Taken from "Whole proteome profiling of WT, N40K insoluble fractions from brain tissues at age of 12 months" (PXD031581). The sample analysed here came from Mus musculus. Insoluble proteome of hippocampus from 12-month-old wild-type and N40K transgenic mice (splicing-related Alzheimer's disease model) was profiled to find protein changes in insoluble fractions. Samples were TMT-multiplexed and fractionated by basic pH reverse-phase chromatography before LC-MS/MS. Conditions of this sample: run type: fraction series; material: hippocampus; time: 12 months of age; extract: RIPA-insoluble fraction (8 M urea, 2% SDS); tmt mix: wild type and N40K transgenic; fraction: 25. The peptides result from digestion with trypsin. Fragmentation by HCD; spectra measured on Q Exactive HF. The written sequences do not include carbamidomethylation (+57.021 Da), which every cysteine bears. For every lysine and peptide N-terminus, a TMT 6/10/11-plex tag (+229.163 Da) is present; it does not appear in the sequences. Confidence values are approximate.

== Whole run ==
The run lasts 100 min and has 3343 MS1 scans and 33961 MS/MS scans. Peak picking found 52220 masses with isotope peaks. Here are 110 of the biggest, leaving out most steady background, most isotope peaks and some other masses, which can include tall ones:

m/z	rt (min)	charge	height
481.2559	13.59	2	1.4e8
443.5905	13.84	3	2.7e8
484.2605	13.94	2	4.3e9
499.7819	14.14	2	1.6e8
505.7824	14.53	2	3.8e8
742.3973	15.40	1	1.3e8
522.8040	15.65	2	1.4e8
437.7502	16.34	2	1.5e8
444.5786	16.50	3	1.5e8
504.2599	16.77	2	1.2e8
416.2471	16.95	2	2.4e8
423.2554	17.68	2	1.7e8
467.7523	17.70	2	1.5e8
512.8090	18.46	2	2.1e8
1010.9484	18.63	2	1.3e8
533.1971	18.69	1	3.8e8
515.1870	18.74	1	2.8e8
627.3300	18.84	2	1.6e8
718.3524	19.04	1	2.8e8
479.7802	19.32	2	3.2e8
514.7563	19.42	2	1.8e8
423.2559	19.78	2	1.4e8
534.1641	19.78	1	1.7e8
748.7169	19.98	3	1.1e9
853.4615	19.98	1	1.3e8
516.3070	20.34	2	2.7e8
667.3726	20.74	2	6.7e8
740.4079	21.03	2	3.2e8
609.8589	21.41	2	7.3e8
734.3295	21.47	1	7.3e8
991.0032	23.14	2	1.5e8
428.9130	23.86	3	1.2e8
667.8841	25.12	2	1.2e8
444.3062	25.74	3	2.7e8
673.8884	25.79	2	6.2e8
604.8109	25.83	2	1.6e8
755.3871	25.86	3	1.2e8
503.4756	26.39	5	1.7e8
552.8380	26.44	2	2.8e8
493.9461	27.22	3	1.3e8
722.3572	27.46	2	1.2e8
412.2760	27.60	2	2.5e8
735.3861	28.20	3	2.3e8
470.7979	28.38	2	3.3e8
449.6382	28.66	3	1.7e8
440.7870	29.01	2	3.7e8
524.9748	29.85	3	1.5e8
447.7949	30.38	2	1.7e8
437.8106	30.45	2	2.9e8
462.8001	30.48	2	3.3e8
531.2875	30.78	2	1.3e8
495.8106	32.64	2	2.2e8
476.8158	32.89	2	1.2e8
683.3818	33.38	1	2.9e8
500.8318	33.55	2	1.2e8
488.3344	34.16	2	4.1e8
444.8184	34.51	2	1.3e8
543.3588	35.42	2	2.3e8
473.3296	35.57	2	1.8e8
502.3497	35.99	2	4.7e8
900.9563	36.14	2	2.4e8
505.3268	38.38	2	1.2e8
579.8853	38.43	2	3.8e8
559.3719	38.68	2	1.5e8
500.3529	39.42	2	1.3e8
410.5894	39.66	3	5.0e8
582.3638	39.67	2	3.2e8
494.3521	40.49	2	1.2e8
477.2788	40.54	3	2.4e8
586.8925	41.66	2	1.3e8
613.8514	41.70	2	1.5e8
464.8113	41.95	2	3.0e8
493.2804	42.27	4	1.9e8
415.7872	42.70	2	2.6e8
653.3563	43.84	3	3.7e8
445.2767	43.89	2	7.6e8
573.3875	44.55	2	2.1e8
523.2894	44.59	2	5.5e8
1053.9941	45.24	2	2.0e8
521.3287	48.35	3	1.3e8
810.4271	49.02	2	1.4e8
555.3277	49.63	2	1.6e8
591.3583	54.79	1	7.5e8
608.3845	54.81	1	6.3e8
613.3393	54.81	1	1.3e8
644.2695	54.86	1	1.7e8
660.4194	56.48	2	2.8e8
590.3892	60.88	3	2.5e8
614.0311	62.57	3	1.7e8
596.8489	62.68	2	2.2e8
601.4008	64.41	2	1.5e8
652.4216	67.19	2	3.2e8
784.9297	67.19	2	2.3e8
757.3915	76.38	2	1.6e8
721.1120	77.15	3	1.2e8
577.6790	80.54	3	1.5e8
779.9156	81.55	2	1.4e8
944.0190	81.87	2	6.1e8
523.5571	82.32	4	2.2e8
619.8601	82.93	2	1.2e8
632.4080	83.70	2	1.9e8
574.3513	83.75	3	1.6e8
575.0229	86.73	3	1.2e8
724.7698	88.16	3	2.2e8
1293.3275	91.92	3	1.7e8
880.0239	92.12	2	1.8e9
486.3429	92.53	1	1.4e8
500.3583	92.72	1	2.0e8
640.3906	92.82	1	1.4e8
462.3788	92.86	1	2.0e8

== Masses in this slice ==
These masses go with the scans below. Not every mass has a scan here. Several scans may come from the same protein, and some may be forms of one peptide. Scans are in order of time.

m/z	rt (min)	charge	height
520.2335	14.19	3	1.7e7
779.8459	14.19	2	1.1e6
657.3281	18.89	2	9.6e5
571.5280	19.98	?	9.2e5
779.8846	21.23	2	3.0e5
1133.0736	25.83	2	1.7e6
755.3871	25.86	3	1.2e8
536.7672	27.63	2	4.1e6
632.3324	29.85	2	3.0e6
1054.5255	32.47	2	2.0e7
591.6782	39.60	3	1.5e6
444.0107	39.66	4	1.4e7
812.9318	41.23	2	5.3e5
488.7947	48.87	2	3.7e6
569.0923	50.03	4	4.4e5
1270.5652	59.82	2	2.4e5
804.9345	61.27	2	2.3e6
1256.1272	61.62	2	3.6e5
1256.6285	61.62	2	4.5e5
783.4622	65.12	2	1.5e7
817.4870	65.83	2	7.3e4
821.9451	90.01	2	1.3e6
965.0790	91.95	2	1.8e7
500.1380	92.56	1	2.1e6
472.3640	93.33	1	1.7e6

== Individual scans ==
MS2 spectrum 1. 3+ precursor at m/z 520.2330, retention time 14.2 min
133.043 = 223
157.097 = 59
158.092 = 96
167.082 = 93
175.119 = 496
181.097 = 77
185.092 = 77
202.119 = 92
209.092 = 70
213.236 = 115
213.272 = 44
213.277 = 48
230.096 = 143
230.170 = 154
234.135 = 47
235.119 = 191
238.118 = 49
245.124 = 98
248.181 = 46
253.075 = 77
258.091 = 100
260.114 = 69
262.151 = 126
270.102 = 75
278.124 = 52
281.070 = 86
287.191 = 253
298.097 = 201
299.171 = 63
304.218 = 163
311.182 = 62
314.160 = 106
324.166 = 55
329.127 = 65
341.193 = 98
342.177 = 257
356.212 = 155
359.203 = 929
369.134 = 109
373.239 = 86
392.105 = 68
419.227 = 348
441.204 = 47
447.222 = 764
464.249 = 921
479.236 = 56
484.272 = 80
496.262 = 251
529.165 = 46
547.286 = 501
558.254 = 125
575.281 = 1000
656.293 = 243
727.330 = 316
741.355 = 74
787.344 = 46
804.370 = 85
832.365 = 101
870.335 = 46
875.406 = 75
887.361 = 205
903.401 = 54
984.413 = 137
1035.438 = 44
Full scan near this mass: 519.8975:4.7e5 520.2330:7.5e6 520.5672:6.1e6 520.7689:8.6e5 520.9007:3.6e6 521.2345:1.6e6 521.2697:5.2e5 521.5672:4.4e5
Proposed sequence: GCQPCACHPSR - almost certain, 99%
Peak labels: 575.281 (b3); 359.203 (y3); 447.222 (b2); 547.286 (a3); 175.119 (y1); 419.227 (a2); 727.330 (y6); 342.177 (y3-NH3); 287.191 (b1); 496.262 (y4); 656.293 (y5); 133.043 (C(cam) immonium); 887.361 (y7); 298.097 (CH internal); 235.119 (HP internal); 230.170 (whole tag); 230.096 (PC-CO internal); 984.413 (y8); 262.151 (y2); 558.254 (b3-NH3); 369.134 (ACH internal); 832.365 (b5); 258.091 (PC internal); 245.124 (y2-NH3); 341.193 (y3-H2O); 158.092 (y1-NH3); 167.082 (PS-H2O internal); 804.370 (a5); 185.092 (PS internal); 875.406 (a6); 270.102 (CH-CO internal); 392.105 (CAC internal); 329.127 (PCA internal); 157.097 (PS-CO internal); 479.236 (y4-NH3); 903.401 (b6); 870.335 (y7-NH3); 529.165 (CACH internal)

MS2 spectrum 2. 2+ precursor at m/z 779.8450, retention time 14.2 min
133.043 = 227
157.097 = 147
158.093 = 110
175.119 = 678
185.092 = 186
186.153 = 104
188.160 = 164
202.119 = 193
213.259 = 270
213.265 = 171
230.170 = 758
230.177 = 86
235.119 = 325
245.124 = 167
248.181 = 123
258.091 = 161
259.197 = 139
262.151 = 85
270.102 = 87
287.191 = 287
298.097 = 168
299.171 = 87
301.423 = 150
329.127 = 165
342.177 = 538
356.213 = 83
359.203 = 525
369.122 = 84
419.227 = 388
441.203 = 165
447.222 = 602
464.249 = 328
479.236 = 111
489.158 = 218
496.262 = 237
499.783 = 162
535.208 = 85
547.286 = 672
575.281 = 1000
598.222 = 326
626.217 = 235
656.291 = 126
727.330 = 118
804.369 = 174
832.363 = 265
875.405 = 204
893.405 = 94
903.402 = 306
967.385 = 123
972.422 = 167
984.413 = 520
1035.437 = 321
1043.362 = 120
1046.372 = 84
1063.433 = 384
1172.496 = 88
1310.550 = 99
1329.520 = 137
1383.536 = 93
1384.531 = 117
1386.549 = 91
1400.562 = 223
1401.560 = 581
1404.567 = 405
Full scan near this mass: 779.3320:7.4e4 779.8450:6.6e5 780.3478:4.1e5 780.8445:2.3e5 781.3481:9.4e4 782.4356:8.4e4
Same neutral mass as scan 1, in a different charge state and at about the same time. Shared peaks include that scan's b6, y1, y2, y3, y4, y5, y6 and y8.
Proposed sequence: GCQPCACHPSR - almost certain, 99%
Peak labels: 575.281 (b3); 230.170 (whole tag); 175.119 (y1); 547.286 (a3); 447.222 (b2); 342.177 (y3-NH3); 359.203 (y3); 984.413 (y8); 419.227 (a2); 1063.433 (b7); 235.119 (HP internal); 1035.437 (a7); 903.402 (b6); 287.191 (b1); 832.363 (b5); 496.262 (y4); 626.217 (PCACH internal); 133.043 (C(cam) immonium); 489.158 (PCAC internal); 875.405 (a6); 185.092 (PS internal); 804.369 (a5); 298.097 (CH internal); 245.124 (y2-NH3); 329.127 (PCA internal); 258.091 (PC internal); 157.097 (PS-CO internal); 259.197 (a1); 656.291 (y5); 967.385 (y8-NH3); 727.330 (y6); 479.236 (y4-NH3); 158.093 (y1-NH3); 270.102 (CH-CO internal); 262.151 (y2)

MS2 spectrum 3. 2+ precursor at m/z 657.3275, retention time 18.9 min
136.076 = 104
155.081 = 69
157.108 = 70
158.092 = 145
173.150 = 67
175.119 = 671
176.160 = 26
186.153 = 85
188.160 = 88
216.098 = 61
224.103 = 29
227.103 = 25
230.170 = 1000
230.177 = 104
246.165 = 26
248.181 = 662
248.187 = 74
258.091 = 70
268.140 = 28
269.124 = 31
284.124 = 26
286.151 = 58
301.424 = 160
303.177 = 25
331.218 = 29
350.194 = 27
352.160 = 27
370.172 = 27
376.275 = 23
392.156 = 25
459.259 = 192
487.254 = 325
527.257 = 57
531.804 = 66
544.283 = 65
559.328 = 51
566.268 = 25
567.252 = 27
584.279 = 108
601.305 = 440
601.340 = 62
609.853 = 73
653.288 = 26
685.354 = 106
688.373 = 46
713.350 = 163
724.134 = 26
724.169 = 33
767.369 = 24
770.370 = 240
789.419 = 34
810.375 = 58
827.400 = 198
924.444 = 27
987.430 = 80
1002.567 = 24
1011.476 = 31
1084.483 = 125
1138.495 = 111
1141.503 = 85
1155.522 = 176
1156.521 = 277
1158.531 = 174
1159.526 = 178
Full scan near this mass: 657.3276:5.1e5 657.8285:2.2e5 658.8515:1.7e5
Proposed sequence: PCPEGPGSQR - almost certain, 99%
Peak labels: 230.170 (whole tag); 175.119 (y1); 601.305 (y6); 487.254 (b2); 770.370 (b5); 827.400 (y8); 459.259 (a2); 713.350 (b4); 158.092 (y1-NH3); 584.279 (y6-NH3); 685.354 (a4); 987.430 (y9); 157.108 (y1-H2O); 544.283 (y5); 810.375 (y8-NH3); 286.151 (y2-NH3); 527.257 (y5-NH3); 1011.476 (b8); 924.444 (b7); 370.172 (PGSQ internal); 284.124 (PEG internal); 303.177 (y2)

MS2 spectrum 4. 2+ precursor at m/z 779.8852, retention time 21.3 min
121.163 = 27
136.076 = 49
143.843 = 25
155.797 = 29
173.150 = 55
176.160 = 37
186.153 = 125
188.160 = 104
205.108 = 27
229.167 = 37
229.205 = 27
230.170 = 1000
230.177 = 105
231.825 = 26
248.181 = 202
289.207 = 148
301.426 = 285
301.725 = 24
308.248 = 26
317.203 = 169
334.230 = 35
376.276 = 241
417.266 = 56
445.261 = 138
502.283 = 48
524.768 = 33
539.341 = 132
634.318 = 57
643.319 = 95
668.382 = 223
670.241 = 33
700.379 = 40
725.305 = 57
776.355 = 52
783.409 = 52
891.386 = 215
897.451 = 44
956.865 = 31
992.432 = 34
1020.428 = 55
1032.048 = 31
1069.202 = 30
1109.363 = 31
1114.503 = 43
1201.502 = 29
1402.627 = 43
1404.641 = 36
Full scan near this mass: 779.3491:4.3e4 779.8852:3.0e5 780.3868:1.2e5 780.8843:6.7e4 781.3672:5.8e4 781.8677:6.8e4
Proposed sequence: SQGCNDEYK - almost certain, 99%
Peak labels: 230.170 (whole tag); 376.276 (y1); 668.382 (y3); 891.386 (b6); 317.203 (b1); 289.207 (a1); 445.261 (b2); 539.341 (y2); 417.266 (a2); 1020.428 (b7); 783.409 (y4); 776.355 (b5); 136.076 (Y immonium); 502.283 (b3); 897.451 (y5); 1114.503 (y7); 992.432 (a7)

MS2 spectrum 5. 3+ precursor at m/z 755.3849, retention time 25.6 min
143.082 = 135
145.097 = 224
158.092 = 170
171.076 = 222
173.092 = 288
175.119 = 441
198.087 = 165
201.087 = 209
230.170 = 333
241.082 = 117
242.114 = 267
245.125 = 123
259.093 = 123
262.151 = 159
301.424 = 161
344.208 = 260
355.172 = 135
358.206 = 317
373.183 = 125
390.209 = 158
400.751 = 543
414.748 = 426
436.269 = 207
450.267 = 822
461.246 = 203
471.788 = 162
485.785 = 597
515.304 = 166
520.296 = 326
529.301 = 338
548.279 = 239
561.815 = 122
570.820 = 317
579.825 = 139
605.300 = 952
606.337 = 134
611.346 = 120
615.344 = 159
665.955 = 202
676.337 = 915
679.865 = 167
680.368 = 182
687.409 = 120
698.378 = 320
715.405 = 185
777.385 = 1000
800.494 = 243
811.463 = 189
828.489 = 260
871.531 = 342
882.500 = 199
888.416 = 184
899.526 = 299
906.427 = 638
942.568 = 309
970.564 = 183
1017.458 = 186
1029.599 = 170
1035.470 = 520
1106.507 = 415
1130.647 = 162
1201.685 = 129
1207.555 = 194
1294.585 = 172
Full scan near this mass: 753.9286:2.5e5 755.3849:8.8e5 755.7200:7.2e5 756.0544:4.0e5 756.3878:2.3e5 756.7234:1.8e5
Proposed sequence: RAGNSLAASTAEETAGSAQSR - almost certain, 99%
Peak labels: 777.385 (y8); 605.300 (y6); 676.337 (y7); 450.267 (b7^2+); 906.427 (y9); 485.785 (b8^2+); 1035.470 (y10); 175.119 (y1); 414.748 (b6^2+); 1106.507 (y11); 871.531 (a7); 529.301 (b9^2+); 230.170 (whole tag); 520.296 (b9-H2O^2+); 698.378 (b5-NH3); 570.820 (b10-H2O^2+); 358.206 (b5^2+); 942.568 (a8); 899.526 (b7); 173.092 (TA internal); 828.489 (b6); 800.494 (a6); 548.279 (y5); 145.097 (TA-CO internal); 201.087 (AE internal); 461.246 (y4); 882.500 (b7-NH3); 1207.555 (y12); 811.463 (b6-NH3); 1017.458 (y10-H2O); 715.405 (b5); 888.416 (y9-H2O); 970.564 (b8); 680.368 (b12^2+ M+1); 1294.585 (y13); 158.092 (y1-NH3); 679.865 (b12^2+); 262.151 (y2); 615.344 (b11^2+); 390.209 (y3); 579.825 (b10^2+); 143.082 (AA internal); 606.337 (b11-H2O^2+); 373.183 (y3-NH3); 259.093 (EE internal); 245.125 (y2-NH3); 687.409 (a5); 611.346 (b4-NH3); 241.082 (EE-H2O internal)

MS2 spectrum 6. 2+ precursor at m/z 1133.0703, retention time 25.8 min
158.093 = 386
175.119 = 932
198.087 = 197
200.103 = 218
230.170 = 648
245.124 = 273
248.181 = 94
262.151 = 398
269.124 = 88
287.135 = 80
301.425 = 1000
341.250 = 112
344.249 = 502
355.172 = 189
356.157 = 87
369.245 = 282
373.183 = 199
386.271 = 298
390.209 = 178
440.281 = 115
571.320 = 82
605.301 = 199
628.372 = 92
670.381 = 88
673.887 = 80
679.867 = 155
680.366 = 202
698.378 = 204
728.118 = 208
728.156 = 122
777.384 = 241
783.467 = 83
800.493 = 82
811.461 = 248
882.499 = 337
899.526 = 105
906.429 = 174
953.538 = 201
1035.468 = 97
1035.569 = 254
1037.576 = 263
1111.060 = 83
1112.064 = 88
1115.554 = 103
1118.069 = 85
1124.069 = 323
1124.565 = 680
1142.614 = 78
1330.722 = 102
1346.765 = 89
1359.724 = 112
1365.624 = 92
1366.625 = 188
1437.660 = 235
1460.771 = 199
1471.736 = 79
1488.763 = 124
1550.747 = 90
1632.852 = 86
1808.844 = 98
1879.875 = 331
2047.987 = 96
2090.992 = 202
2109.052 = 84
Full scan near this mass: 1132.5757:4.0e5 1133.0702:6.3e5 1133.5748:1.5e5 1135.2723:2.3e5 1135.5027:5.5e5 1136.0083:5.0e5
Proposed sequence: none found

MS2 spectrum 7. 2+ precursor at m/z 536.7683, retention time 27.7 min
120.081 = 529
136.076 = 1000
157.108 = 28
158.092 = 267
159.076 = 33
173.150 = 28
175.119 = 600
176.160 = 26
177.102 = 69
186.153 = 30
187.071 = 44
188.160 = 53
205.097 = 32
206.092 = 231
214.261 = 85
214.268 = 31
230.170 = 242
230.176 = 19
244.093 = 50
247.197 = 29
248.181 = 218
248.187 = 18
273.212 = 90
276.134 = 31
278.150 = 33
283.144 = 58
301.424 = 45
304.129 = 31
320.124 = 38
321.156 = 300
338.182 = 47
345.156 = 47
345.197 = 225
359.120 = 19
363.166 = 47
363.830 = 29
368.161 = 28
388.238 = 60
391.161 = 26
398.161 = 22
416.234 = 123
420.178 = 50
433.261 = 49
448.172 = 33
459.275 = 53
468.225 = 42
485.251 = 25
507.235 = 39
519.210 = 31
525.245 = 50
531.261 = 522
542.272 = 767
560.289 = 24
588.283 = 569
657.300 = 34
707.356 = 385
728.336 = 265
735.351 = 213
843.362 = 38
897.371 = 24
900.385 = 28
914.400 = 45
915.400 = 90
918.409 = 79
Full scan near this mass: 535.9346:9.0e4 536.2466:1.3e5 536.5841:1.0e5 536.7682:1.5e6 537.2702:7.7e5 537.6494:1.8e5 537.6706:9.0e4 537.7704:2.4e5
Proposed sequence: DADGFYR - almost certain, 99%
Peak labels: 136.076 (Y immonium); 542.272 (y4); 175.119 (y1); 588.283 (b4); 120.081 (F immonium); 531.261 (b3); 707.356 (a5); 321.156 (y2-NH3); 158.092 (y1-NH3); 728.336 (y6); 230.170 (whole tag); 345.197 (b1); 735.351 (b5); 416.234 (b2); 177.102 (GF-CO internal); 388.238 (a2); 525.245 (y4-NH3); 244.093 (ADG internal); 338.182 (y2); 187.071 (AD internal); 468.225 (y3-NH3); 320.124 (DGF internal); 657.300 (y5); 159.076 (AD-CO internal); 205.097 (GF internal); 368.161 (GFY internal); 157.108 (y1-H2O); 391.161 (ADGF internal); 485.251 (y3); 560.289 (a4)

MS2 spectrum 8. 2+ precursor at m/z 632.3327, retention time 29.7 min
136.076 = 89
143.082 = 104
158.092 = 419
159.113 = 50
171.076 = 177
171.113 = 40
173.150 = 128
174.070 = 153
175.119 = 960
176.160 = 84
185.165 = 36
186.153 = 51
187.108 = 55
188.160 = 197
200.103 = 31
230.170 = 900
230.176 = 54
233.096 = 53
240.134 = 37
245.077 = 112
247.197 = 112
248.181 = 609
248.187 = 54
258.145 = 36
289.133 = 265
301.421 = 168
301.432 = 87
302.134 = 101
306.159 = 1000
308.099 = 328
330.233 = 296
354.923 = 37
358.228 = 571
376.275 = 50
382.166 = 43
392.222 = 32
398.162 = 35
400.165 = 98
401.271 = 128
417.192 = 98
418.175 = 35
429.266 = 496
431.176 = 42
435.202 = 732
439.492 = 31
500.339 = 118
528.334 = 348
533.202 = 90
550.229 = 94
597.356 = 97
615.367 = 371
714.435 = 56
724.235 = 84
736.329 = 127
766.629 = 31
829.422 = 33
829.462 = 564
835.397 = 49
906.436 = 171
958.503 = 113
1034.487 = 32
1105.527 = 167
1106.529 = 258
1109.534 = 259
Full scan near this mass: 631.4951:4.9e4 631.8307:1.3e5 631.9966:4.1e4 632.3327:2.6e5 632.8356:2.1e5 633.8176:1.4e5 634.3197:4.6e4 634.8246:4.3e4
Proposed sequence: QAVSVDEMR - almost certain, 99%
Peak labels: 306.159 (y2); 175.119 (y1); 230.170 (whole tag); 435.202 (y3); 358.228 (b1); 829.462 (b6); 429.266 (b2); 158.092 (y1-NH3); 615.367 (b4); 528.334 (b3); 330.233 (a1); 289.133 (y2-NH3); 906.436 (y8); 401.271 (a2); 736.329 (y6); 500.339 (a3); 958.503 (b7); 245.077 (DE internal); 302.134 (SVD internal); 417.192 (y3-H2O); 597.356 (b4-H2O); 550.229 (y4); 533.202 (y4-NH3); 714.435 (b5); 187.108 (VS internal); 159.113 (VS-CO internal); 835.397 (y7); 431.176 (SVDE internal); 171.113 (AV internal); 240.134 (AVS-H2O internal); 258.145 (AVS internal); 418.175 (y3-NH3)

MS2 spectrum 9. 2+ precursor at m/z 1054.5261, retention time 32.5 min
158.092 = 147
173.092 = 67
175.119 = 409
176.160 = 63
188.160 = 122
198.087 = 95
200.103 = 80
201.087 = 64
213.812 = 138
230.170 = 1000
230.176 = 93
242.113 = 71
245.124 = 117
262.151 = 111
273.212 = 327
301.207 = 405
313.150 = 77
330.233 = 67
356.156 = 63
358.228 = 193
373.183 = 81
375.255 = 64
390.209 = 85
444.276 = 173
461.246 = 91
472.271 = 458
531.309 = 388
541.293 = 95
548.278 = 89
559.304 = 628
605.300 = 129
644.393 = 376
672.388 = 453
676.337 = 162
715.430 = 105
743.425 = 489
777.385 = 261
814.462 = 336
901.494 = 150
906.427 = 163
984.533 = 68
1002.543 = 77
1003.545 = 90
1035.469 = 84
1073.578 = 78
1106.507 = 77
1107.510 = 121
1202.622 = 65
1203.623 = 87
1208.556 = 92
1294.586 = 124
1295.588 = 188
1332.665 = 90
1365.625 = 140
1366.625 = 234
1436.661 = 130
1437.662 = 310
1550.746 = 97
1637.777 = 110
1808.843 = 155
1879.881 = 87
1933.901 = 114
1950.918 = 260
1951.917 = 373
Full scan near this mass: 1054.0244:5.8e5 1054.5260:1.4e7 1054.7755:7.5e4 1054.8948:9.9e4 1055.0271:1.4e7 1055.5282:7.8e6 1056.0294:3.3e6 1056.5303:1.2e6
Compared with scan 5, this peptide measures about 156.10 Da lighter. Shared peaks include that scan's y5, y6, y7, y8, y9, y10, y11 and y13. Moved by the same mass: that scan's b5 to 559.304 (b4 here), b6 to 672.388 (b5 here), b7 to 743.425 (b6 here), b8 to 814.462 (b7 here).
Proposed sequence: AGNSLAASTAEETAGSAQSR - almost certain, 99%
Peak labels: 230.170 (whole tag); 559.304 (b4); 743.425 (b6); 472.271 (b3); 672.388 (b5); 175.119 (y1); 301.207 (b1); 531.309 (a4); 644.393 (a5); 814.462 (b7); 273.212 (a1); 777.385 (y8); 358.228 (b2); 1295.588 (y13 M+1); 444.276 (a3); 906.427 (y9); 676.337 (y7); 901.494 (b8); 158.092 (y1-NH3); 1365.625 (y14); 1436.661 (y15); 605.300 (y6); 1294.586 (y13); 245.124 (y2-NH3); 262.151 (y2); 715.430 (a6); 541.293 (b4-H2O); 461.246 (y4); 1003.545 (b9 M+1); 548.278 (y5); 1203.623 (b11 M+1); 390.209 (y3); 1035.469 (y10); 373.183 (y3-NH3); 200.103 (AQ internal); 1073.578 (b10); 1002.543 (b9); 1106.507 (y11); 984.533 (b9-H2O); 173.092 (TA internal); 330.233 (a2); 1202.622 (b11); 201.087 (AE internal)

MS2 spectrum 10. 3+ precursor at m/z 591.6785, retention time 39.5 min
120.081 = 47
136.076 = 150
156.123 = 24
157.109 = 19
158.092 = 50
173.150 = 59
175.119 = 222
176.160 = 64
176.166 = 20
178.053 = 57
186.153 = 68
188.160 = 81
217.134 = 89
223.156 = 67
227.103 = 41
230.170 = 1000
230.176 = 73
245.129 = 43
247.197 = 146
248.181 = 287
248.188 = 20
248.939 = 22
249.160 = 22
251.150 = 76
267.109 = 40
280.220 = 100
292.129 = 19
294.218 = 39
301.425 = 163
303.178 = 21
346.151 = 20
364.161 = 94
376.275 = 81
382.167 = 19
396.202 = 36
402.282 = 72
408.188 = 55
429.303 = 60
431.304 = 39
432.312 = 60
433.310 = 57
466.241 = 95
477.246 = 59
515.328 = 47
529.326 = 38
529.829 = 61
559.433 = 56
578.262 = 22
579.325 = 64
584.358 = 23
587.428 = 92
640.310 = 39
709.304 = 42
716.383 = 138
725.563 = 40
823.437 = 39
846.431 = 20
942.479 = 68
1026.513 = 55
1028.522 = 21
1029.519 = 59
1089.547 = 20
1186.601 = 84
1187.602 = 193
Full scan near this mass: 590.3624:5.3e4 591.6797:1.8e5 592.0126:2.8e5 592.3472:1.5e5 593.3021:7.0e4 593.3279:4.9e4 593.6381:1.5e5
Proposed sequence: KPFPEHLYQR - almost certain, 99%
Peak labels: 230.170 (whole tag); 175.119 (y1); 136.076 (Y immonium); 716.383 (y5); 466.241 (y3); 364.161 (PEH internal); 587.428 (b1); 1186.601 (y9); 942.479 (y7); 579.325 (y4); 477.246 (PEHL internal); 559.433 (a1); 158.092 (y1-NH3); 120.081 (F immonium); 640.310 (PEHLY internal); 294.218 (b1^2+); 529.326 (b5^2+); 396.202 (y9^3+); 303.178 (y2); 1089.547 (y8); 346.151 (PEH-H2O internal); 157.109 (y1-H2O)

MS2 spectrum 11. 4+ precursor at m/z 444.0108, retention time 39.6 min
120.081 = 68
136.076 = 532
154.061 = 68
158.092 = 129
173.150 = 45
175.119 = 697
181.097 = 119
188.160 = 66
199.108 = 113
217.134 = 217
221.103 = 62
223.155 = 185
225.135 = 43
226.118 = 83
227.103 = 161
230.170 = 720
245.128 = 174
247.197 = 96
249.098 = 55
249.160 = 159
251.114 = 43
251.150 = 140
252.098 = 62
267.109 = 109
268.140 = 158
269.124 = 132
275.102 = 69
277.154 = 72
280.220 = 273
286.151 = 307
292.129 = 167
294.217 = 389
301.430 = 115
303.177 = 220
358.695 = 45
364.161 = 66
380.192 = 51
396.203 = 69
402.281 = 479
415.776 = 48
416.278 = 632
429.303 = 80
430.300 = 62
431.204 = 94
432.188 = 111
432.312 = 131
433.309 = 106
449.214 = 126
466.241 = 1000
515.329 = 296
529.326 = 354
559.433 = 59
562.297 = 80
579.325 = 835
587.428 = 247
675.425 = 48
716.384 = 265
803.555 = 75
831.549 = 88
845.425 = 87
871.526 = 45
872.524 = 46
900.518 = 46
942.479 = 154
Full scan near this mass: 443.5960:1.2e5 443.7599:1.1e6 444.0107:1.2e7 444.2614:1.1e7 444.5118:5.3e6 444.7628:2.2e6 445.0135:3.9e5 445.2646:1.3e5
Same neutral mass as scan 10, at another charge and at about the same time. Recurring here: scan 10's b5^2+, y1, y2, y3, y4, y5, y7 and y9^3+.
Proposed sequence: KPFPEHLYQR - almost certain, 99%
Peak labels: 466.241 (y3); 579.325 (y4); 230.170 (whole tag); 175.119 (y1); 416.278 (b3^2+); 136.076 (Y immonium); 294.217 (b1^2+); 529.326 (b5^2+); 286.151 (y2-NH3); 716.384 (y5); 587.428 (b1); 303.177 (y2); 217.134 (PF-CO internal); 223.155 (HL-CO internal); 245.128 (PF internal); 292.129 (YQ internal); 227.103 (PE internal); 249.160 (LY-CO internal); 942.479 (y7); 251.150 (HL internal); 158.092 (y1-NH3); 449.214 (y3-NH3); 199.108 (PE-CO internal); 267.109 (EH internal); 831.549 (b3); 845.425 (y6); 562.297 (y4-NH3); 803.555 (a3); 277.154 (LY internal); 396.203 (y9^3+); 120.081 (F immonium); 364.161 (PEH internal); 559.433 (a1); 249.098 (EH-H2O internal); 380.192 (EHL internal); 358.695 (y5^2+)

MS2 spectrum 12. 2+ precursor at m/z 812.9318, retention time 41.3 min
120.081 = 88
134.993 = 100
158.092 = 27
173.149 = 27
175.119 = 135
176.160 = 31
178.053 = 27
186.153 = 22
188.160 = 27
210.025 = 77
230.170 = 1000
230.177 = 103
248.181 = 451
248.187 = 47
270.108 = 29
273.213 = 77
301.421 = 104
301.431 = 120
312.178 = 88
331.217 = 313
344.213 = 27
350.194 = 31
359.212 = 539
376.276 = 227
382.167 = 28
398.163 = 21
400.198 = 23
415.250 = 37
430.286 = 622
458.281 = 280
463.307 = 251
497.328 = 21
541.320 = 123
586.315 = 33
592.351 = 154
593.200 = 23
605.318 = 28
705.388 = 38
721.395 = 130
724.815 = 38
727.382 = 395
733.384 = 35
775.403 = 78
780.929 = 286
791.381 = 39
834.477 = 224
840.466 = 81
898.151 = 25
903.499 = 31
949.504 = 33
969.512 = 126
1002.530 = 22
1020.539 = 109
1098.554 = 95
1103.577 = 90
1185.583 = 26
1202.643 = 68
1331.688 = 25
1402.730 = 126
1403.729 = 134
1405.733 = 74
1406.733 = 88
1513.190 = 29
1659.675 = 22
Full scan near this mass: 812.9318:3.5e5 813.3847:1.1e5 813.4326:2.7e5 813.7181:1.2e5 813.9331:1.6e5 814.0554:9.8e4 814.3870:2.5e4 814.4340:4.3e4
Proposed sequence: EVM[Oxidation]ADLEESK - almost certain, 99%
Peak labels: 230.170 (whole tag); 430.286 (a2); 359.212 (b1); 727.382 (b5-CH4SO); 331.217 (a1); 780.929 (prec-CH4SO^2+); 458.281 (b2); 463.307 (y2); 376.276 (y1); 834.477 (y5); 592.351 (y3); 721.395 (y4); 969.512 (b7-CH4SO); 541.320 (b3-CH4SO); 1020.539 (y7); 1098.554 (b8-CH4SO); 1103.577 (y8-CH4SO); 840.466 (b6-CH4SO); 1202.643 (y9-CH4SO); 791.381 (b5); 949.504 (y6); 605.318 (b3); 1185.583 (b9-CH4SO); 1002.530 (y7-H2O)

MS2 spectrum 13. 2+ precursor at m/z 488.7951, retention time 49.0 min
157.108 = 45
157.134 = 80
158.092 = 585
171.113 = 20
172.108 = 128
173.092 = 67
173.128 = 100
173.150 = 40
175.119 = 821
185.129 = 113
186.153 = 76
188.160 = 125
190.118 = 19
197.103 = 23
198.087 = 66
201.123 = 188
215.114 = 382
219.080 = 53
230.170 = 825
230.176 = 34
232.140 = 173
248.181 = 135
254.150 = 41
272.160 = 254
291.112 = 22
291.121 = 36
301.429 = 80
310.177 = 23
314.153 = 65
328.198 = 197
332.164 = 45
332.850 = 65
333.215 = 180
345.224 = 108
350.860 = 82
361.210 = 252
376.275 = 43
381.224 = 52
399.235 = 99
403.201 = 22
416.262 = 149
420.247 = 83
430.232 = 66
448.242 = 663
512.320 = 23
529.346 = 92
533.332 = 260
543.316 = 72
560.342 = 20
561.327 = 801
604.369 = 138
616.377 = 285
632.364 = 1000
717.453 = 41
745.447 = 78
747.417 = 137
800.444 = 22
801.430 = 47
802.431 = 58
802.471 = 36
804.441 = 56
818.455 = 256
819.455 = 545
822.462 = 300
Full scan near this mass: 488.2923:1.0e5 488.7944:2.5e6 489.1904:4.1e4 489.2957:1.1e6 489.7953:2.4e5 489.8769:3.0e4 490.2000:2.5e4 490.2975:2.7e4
Proposed sequence: MSLALGR - almost certain, 99%
Peak labels: 632.364 (b4); 230.170 (whole tag); 175.119 (y1); 561.327 (b3); 448.242 (b2); 158.092 (y1-NH3); 215.114 (y2-NH3); 616.377 (y6); 533.332 (a3); 272.160 (SLA internal); 361.210 (b1); 328.198 (y3-NH3); 201.123 (SL internal); 333.215 (a1); 232.140 (y2); 416.262 (y4); 604.369 (a4); 185.129 (LA internal); 345.224 (y3); 173.128 (SL-CO internal); 399.235 (y4-NH3); 529.346 (y5); 420.247 (a2); 157.134 (LA-CO internal); 745.447 (b5); 543.316 (b3-H2O); 430.232 (b2-H2O); 157.108 (y1-H2O); 254.150 (SLA-H2O internal); 717.453 (a5); 802.471 (b6); 512.320 (y5-NH3); 171.113 (LG internal)

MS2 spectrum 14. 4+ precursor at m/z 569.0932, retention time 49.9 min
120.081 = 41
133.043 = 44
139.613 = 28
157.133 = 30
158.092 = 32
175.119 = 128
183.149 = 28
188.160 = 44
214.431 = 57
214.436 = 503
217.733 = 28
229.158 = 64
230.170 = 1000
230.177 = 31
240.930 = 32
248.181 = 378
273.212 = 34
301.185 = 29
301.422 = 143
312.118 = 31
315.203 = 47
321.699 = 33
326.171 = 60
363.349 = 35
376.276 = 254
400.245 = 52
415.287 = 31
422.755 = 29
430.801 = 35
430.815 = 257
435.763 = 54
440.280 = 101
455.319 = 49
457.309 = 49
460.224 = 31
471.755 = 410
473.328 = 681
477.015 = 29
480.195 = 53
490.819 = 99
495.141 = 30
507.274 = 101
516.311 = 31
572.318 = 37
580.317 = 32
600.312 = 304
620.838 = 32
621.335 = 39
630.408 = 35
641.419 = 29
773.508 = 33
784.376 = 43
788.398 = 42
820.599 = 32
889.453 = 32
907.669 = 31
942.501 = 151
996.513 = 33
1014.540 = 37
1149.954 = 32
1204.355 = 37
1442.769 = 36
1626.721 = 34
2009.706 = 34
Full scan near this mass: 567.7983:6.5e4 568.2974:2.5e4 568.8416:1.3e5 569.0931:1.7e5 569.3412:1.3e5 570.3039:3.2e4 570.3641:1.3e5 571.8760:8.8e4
Proposed sequence: ARCPLDALNTTKPK at M+1 - almost certain, 99%
Peak labels: 230.170 (whole tag); 473.328 (y2); 471.755 (b6^2+); 600.312 (b3-NH3); 376.276 (y1); 942.501 (b6); 440.280 (b2-NH3); 507.274 (b7^2+); 229.158 (b2^2+); 326.171 (PLD internal); 457.309 (b2); 455.319 (y2-H2O); 133.043 (C(cam) immonium); 621.335 (b9^2+ M+1); 1442.769 (b11); 630.408 (y7^2+); 273.212 (a1); 996.513 (b7-NH3); 620.838 (b9^2+)

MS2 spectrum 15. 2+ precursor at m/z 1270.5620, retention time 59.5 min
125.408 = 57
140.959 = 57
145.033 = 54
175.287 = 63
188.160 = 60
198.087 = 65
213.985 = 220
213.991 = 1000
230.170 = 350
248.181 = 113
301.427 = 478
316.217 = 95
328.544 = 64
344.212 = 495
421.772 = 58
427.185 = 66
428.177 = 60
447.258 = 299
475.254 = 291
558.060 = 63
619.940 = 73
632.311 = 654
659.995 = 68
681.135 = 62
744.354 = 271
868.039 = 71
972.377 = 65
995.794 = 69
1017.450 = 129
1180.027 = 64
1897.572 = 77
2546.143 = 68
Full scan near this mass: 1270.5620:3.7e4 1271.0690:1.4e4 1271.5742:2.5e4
Proposed sequence: NMPGDSADLFGDGSAEDGSAANGR - about even, 60%
Peak labels: 632.311 (y7); 344.212 (b1); 230.170 (whole tag); 447.258 (a2); 475.254 (b2); 744.354 (b5); 1017.450 (b8); 316.217 (a1); 428.177 (PGDSA internal)

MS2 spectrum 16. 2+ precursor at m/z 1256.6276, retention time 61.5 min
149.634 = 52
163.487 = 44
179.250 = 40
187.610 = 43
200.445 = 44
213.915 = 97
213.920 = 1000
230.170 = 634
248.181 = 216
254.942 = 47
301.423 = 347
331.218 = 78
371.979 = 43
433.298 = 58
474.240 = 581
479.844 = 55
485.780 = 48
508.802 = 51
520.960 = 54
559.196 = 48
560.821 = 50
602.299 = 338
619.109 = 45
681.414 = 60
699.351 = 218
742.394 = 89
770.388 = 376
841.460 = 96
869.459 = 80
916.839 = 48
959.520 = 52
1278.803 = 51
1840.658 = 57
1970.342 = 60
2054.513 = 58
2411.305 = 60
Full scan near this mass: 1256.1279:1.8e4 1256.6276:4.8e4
Proposed sequence: EDQPAVPGETQGDNYFTGK at M+1 - highly likely, 85%
Peak labels: 230.170 (whole tag); 474.240 (b2); 770.388 (b5); 602.299 (b3); 699.351 (b4); 841.460 (a6); 742.394 (a5); 869.459 (b6); 331.218 (a1); 681.414 (y4); 433.298 (y2)

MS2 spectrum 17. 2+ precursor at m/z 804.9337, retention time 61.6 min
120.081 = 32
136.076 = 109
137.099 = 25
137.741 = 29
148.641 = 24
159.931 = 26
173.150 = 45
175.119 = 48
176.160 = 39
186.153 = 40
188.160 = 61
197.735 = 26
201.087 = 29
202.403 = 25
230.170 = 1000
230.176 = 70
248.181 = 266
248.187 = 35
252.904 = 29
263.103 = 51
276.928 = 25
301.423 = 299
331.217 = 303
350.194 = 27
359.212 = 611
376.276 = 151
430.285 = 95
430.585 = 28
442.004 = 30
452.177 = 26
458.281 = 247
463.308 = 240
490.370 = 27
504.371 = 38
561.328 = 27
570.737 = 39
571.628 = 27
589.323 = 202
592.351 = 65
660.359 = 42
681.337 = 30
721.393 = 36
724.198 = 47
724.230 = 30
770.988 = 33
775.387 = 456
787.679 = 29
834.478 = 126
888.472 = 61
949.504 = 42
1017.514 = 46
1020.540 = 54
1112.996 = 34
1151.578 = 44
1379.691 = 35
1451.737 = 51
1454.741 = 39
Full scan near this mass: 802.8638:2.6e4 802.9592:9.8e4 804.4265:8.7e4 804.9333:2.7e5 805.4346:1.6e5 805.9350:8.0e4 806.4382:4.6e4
Compared with scan 12, this peptide measures about 16.00 Da lighter. Shared peaks include scan 12's b2, y1, y2, y3, y4, y5, y6 and y7. Moved by the same mass: scan 12's b3 to 589.323, b5 to 775.387.
Proposed sequence: EVMADLEESK - almost certain, 99%
Peak labels: 230.170 (whole tag); 359.212 (b1); 775.387 (b5); 331.217 (a1); 458.281 (b2); 463.308 (y2); 589.323 (b3); 376.276 (y1); 834.478 (y5); 430.285 (a2); 592.351 (y3); 888.472 (b6); 1020.540 (y7); 1017.514 (b7); 1151.578 (y8); 660.359 (b4); 949.504 (y6); 721.393 (y4); 561.328 (a3)

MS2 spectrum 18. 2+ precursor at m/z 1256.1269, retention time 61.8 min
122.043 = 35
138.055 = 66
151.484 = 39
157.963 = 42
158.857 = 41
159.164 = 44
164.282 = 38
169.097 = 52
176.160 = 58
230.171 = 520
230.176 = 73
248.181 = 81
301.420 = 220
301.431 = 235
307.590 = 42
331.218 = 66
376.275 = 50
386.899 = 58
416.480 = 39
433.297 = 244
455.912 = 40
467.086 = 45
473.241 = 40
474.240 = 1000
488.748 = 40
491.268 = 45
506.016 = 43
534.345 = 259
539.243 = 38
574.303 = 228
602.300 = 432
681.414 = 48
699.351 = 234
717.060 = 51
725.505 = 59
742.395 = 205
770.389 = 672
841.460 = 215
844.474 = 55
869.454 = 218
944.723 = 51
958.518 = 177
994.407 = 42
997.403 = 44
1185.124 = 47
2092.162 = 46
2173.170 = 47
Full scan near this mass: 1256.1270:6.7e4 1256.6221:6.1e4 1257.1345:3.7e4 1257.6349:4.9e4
Proposed sequence: EDQPAVPGETQGDNYFTGK - almost certain, 99%
Peak labels: 474.240 (b2); 770.389 (b5); 230.171 (whole tag); 602.300 (b3); 534.345 (y3); 433.297 (y2); 699.351 (b4); 574.303 (a3); 869.454 (b6); 841.460 (a6); 742.395 (a5); 958.518 (y6); 331.218 (a1); 844.474 (y5); 169.097 (PA internal); 376.275 (y1); 681.414 (y4)

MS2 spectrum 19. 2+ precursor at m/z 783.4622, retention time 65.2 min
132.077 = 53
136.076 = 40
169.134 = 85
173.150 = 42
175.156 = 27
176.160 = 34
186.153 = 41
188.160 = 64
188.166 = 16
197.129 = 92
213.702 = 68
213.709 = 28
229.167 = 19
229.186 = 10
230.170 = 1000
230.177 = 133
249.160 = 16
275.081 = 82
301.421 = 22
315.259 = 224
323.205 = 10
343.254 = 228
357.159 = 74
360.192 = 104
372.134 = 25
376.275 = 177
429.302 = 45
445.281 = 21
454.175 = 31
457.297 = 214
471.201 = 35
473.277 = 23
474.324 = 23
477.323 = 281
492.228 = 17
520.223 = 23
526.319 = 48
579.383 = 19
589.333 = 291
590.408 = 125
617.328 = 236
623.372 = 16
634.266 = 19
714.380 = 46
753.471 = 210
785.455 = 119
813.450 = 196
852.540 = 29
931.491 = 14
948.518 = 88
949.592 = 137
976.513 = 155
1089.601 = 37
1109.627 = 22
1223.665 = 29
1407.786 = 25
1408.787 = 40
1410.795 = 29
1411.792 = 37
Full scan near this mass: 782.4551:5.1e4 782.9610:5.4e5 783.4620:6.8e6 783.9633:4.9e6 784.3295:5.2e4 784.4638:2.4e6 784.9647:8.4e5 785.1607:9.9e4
Proposed sequence: INCPVYITK - almost certain, 99%
Peak labels: 230.170 (whole tag); 589.333 (a3); 477.323 (y2); 617.328 (b3); 343.254 (b1); 315.259 (a1); 457.297 (b2); 753.471 (y4); 813.450 (b5); 376.275 (y1); 976.513 (b6); 949.592 (y6); 590.408 (y3); 785.455 (a5); 360.192 (PVY internal); 197.129 (PV internal); 948.518 (a6); 169.134 (PV-CO internal); 275.081 (NC internal); 357.159 (CPV internal); 714.380 (b4); 429.302 (a2); 136.076 (Y immonium); 1089.601 (b7); 471.201 (NCPV internal); 1223.665 (y8); 852.540 (y5); 372.134 (NCP internal); 520.223 (CPVY internal); 473.277 (PVYI internal); 1109.627 (y7)

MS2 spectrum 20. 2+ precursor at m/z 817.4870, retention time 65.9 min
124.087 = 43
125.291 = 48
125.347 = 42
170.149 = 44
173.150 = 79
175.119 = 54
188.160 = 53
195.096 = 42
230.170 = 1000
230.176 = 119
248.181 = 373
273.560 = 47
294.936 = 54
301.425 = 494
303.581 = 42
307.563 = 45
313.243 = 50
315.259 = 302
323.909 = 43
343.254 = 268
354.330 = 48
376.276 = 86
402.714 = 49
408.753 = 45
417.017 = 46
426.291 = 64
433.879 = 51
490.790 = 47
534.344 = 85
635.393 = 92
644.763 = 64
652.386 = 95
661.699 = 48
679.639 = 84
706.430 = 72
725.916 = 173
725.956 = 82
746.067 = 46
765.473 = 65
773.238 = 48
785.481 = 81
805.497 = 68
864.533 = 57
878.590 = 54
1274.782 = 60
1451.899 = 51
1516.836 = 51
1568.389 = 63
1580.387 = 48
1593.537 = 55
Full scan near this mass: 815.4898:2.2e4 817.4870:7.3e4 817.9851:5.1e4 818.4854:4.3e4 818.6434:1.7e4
Proposed sequence: LM[Oxidation]PEIVATASK - almost certain, 99%
Peak labels: 230.170 (whole tag); 315.259 (a1); 343.254 (b1); 652.386 (b4-CH4SO); 635.393 (y4); 376.276 (y1); 534.344 (y3); 785.481 (prec-CH4SO^2+); 706.430 (y5); 805.497 (y6); 765.473 (b5-CH4SO); 426.291 (b2-CH4SO); 864.533 (b6-CH4SO)

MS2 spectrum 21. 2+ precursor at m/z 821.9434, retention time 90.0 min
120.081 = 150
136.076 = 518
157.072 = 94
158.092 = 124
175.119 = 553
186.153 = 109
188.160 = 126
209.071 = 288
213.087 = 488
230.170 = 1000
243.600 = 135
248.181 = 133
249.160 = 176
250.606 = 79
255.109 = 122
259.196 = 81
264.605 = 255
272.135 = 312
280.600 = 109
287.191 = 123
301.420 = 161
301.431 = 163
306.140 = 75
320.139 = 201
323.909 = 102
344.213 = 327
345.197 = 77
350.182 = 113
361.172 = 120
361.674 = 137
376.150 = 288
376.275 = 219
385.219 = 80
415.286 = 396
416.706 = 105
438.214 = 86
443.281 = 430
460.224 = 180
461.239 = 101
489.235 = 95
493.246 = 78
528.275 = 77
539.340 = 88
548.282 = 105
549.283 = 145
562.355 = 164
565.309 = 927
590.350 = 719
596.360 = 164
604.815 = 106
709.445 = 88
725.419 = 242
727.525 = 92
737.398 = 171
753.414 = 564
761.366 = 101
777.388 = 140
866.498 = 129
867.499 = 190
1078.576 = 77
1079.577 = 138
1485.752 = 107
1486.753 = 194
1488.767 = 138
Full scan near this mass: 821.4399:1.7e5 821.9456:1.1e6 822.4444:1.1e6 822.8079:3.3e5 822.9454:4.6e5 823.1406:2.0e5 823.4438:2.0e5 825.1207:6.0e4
Proposed sequence: GGVFYIPDYLNR - almost certain, 99%
Peak labels: 230.170 (whole tag); 565.309 (y4); 590.350 (b4); 753.414 (b5); 175.119 (y1); 136.076 (Y immonium); 213.087 (PD internal); 443.281 (b3); 415.286 (a3); 344.213 (b2); 272.135 (y2-NH3); 376.150 (PDY internal); 725.419 (a5); 562.355 (a4); 120.081 (F immonium); 777.388 (y6); 866.498 (b6); 158.092 (y1-NH3); 287.191 (b1); 548.282 (y4-NH3); 489.235 (YIPD internal); 259.196 (a1); 385.219 (y3-NH3); 1078.576 (b8)

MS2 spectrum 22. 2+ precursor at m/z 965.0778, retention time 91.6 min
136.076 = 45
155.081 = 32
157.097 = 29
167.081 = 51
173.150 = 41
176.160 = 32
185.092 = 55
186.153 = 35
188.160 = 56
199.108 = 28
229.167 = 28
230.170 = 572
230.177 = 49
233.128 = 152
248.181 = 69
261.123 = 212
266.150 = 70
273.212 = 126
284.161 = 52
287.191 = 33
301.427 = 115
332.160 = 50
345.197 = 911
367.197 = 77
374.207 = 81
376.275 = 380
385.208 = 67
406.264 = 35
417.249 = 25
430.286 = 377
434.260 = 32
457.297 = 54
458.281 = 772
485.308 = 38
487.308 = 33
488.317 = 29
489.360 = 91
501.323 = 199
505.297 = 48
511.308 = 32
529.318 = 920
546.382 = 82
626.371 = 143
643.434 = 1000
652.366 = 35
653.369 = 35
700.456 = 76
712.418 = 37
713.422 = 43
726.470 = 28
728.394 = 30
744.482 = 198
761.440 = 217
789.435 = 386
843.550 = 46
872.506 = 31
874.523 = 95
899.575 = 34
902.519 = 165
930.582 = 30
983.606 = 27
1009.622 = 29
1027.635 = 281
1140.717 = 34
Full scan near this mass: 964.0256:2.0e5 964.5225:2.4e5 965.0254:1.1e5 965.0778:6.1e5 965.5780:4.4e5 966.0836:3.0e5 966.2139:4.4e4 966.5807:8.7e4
Proposed sequence: DLAPYLPSVTPGLK - almost certain, 99%
Peak labels: 643.434 (y4); 529.318 (b3); 345.197 (b1); 458.281 (b2); 230.170 (whole tag); 789.435 (b5); 376.275 (y1); 430.286 (a2); 1027.635 (y8); 761.440 (a5); 261.123 (PY internal); 501.323 (a3); 744.482 (y5); 902.519 (b6); 233.128 (PY-CO internal); 626.371 (b4); 874.523 (a6); 489.360 (y2); 546.382 (y3); 374.207 (PYL internal); 266.150 (PSV-H2O internal); 385.208 (PSVT internal); 185.092 (PS internal); 284.161 (PSV internal); 167.081 (PS-H2O internal); 332.160 (APY internal); 843.550 (y6); 136.076 (Y immonium); 1140.717 (y9); 155.081 (PG internal); 511.308 (b3-H2O); 930.582 (y7); 1009.622 (y8-H2O); 157.097 (PS-CO internal); 726.470 (y5-H2O); 199.108 (TP internal)

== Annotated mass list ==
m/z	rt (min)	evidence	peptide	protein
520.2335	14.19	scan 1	GCQPCACHPSR	Lamb2
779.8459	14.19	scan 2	GCQPCACHPSR	Lamb2
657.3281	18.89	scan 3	PCPEGPGSQR	Lamb2
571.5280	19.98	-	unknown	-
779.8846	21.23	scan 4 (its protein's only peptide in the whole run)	SQGCNDEYK	Naa25 (rests on one peptide)
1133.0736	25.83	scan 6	unknown	-
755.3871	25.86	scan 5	RAGNSLAASTAEETAGSAQSR	Lamb2
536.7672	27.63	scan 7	DADGFYR	Rimbp2 (or a close relative)
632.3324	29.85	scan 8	QAVSVDEMR	Kif3a
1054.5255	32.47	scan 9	AGNSLAASTAEETAGSAQSR	Lamb2
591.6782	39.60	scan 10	KPFPEHLYQR	Crmp1
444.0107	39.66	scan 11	KPFPEHLYQR	Crmp1
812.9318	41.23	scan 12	EVM[Oxidation]ADLEESK	Ampd2
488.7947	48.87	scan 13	MSLALGR	Rimbp2
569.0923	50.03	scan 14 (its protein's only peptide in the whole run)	ARCPLDALNTTKPK at M+1	Prkaa2 (rests on one peptide)
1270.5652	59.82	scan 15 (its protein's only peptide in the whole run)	NMPGDSADLFGDGSAEDGSAANGR (uncertain)	Atcay, if the peptide is right (rests on one peptide)
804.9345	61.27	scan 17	EVMADLEESK	Ampd2
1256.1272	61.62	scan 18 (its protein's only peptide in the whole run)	EDQPAVPGETQGDNYFTGK	Wdr3 (rests on one peptide)
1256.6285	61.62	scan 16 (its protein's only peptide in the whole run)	EDQPAVPGETQGDNYFTGK at M+1	Wdr3 (rests on one peptide)
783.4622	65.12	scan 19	INCPVYITK	Crmp1
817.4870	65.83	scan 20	LM[Oxidation]PEIVATASK	Gcn1
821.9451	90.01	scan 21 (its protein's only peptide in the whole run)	GGVFYIPDYLNR	Prkaa2 (rests on one peptide)
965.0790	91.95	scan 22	DLAPYLPSVTPGLK	Gcn1
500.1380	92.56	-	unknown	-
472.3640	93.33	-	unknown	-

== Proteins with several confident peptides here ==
- Scans 1, 2, 3, 5 and 9: 4 peptides of Laminin subunit beta-2 (Lamb2, Q61292). These scans cover residues 929-938, 1092-1102 and 1675-1695 of its 1799 residues.
- Scans 7 and 13: 2 peptides of RIMS-binding protein 2 (Rimbp2, Q80U40). These scans cover residues 356-362 and 910-916 of its 1072 residues. 1 of the peptides could also come from a close relative.
- Scans 10, 11 and 19: 2 peptides of Dihydropyrimidinase-related protein 1 (Crmp1, P97427). These scans cover residues 246-254 and 472-481 of its 572 residues.
- Scans 14 and 21: 2 peptides of 5'-AMP-activated protein kinase catalytic subunit alpha-2 (Prkaa2, Q8BRK8). These scans cover residues 228-239 and 380-393 of its 552 residues.
- Scans 20 and 22: 2 peptides of Stalled ribosome sensor GCN1 (Gcn1, E9PVA8). These scans cover residues 1650-1663 and 1735-1745 of its 2671 residues.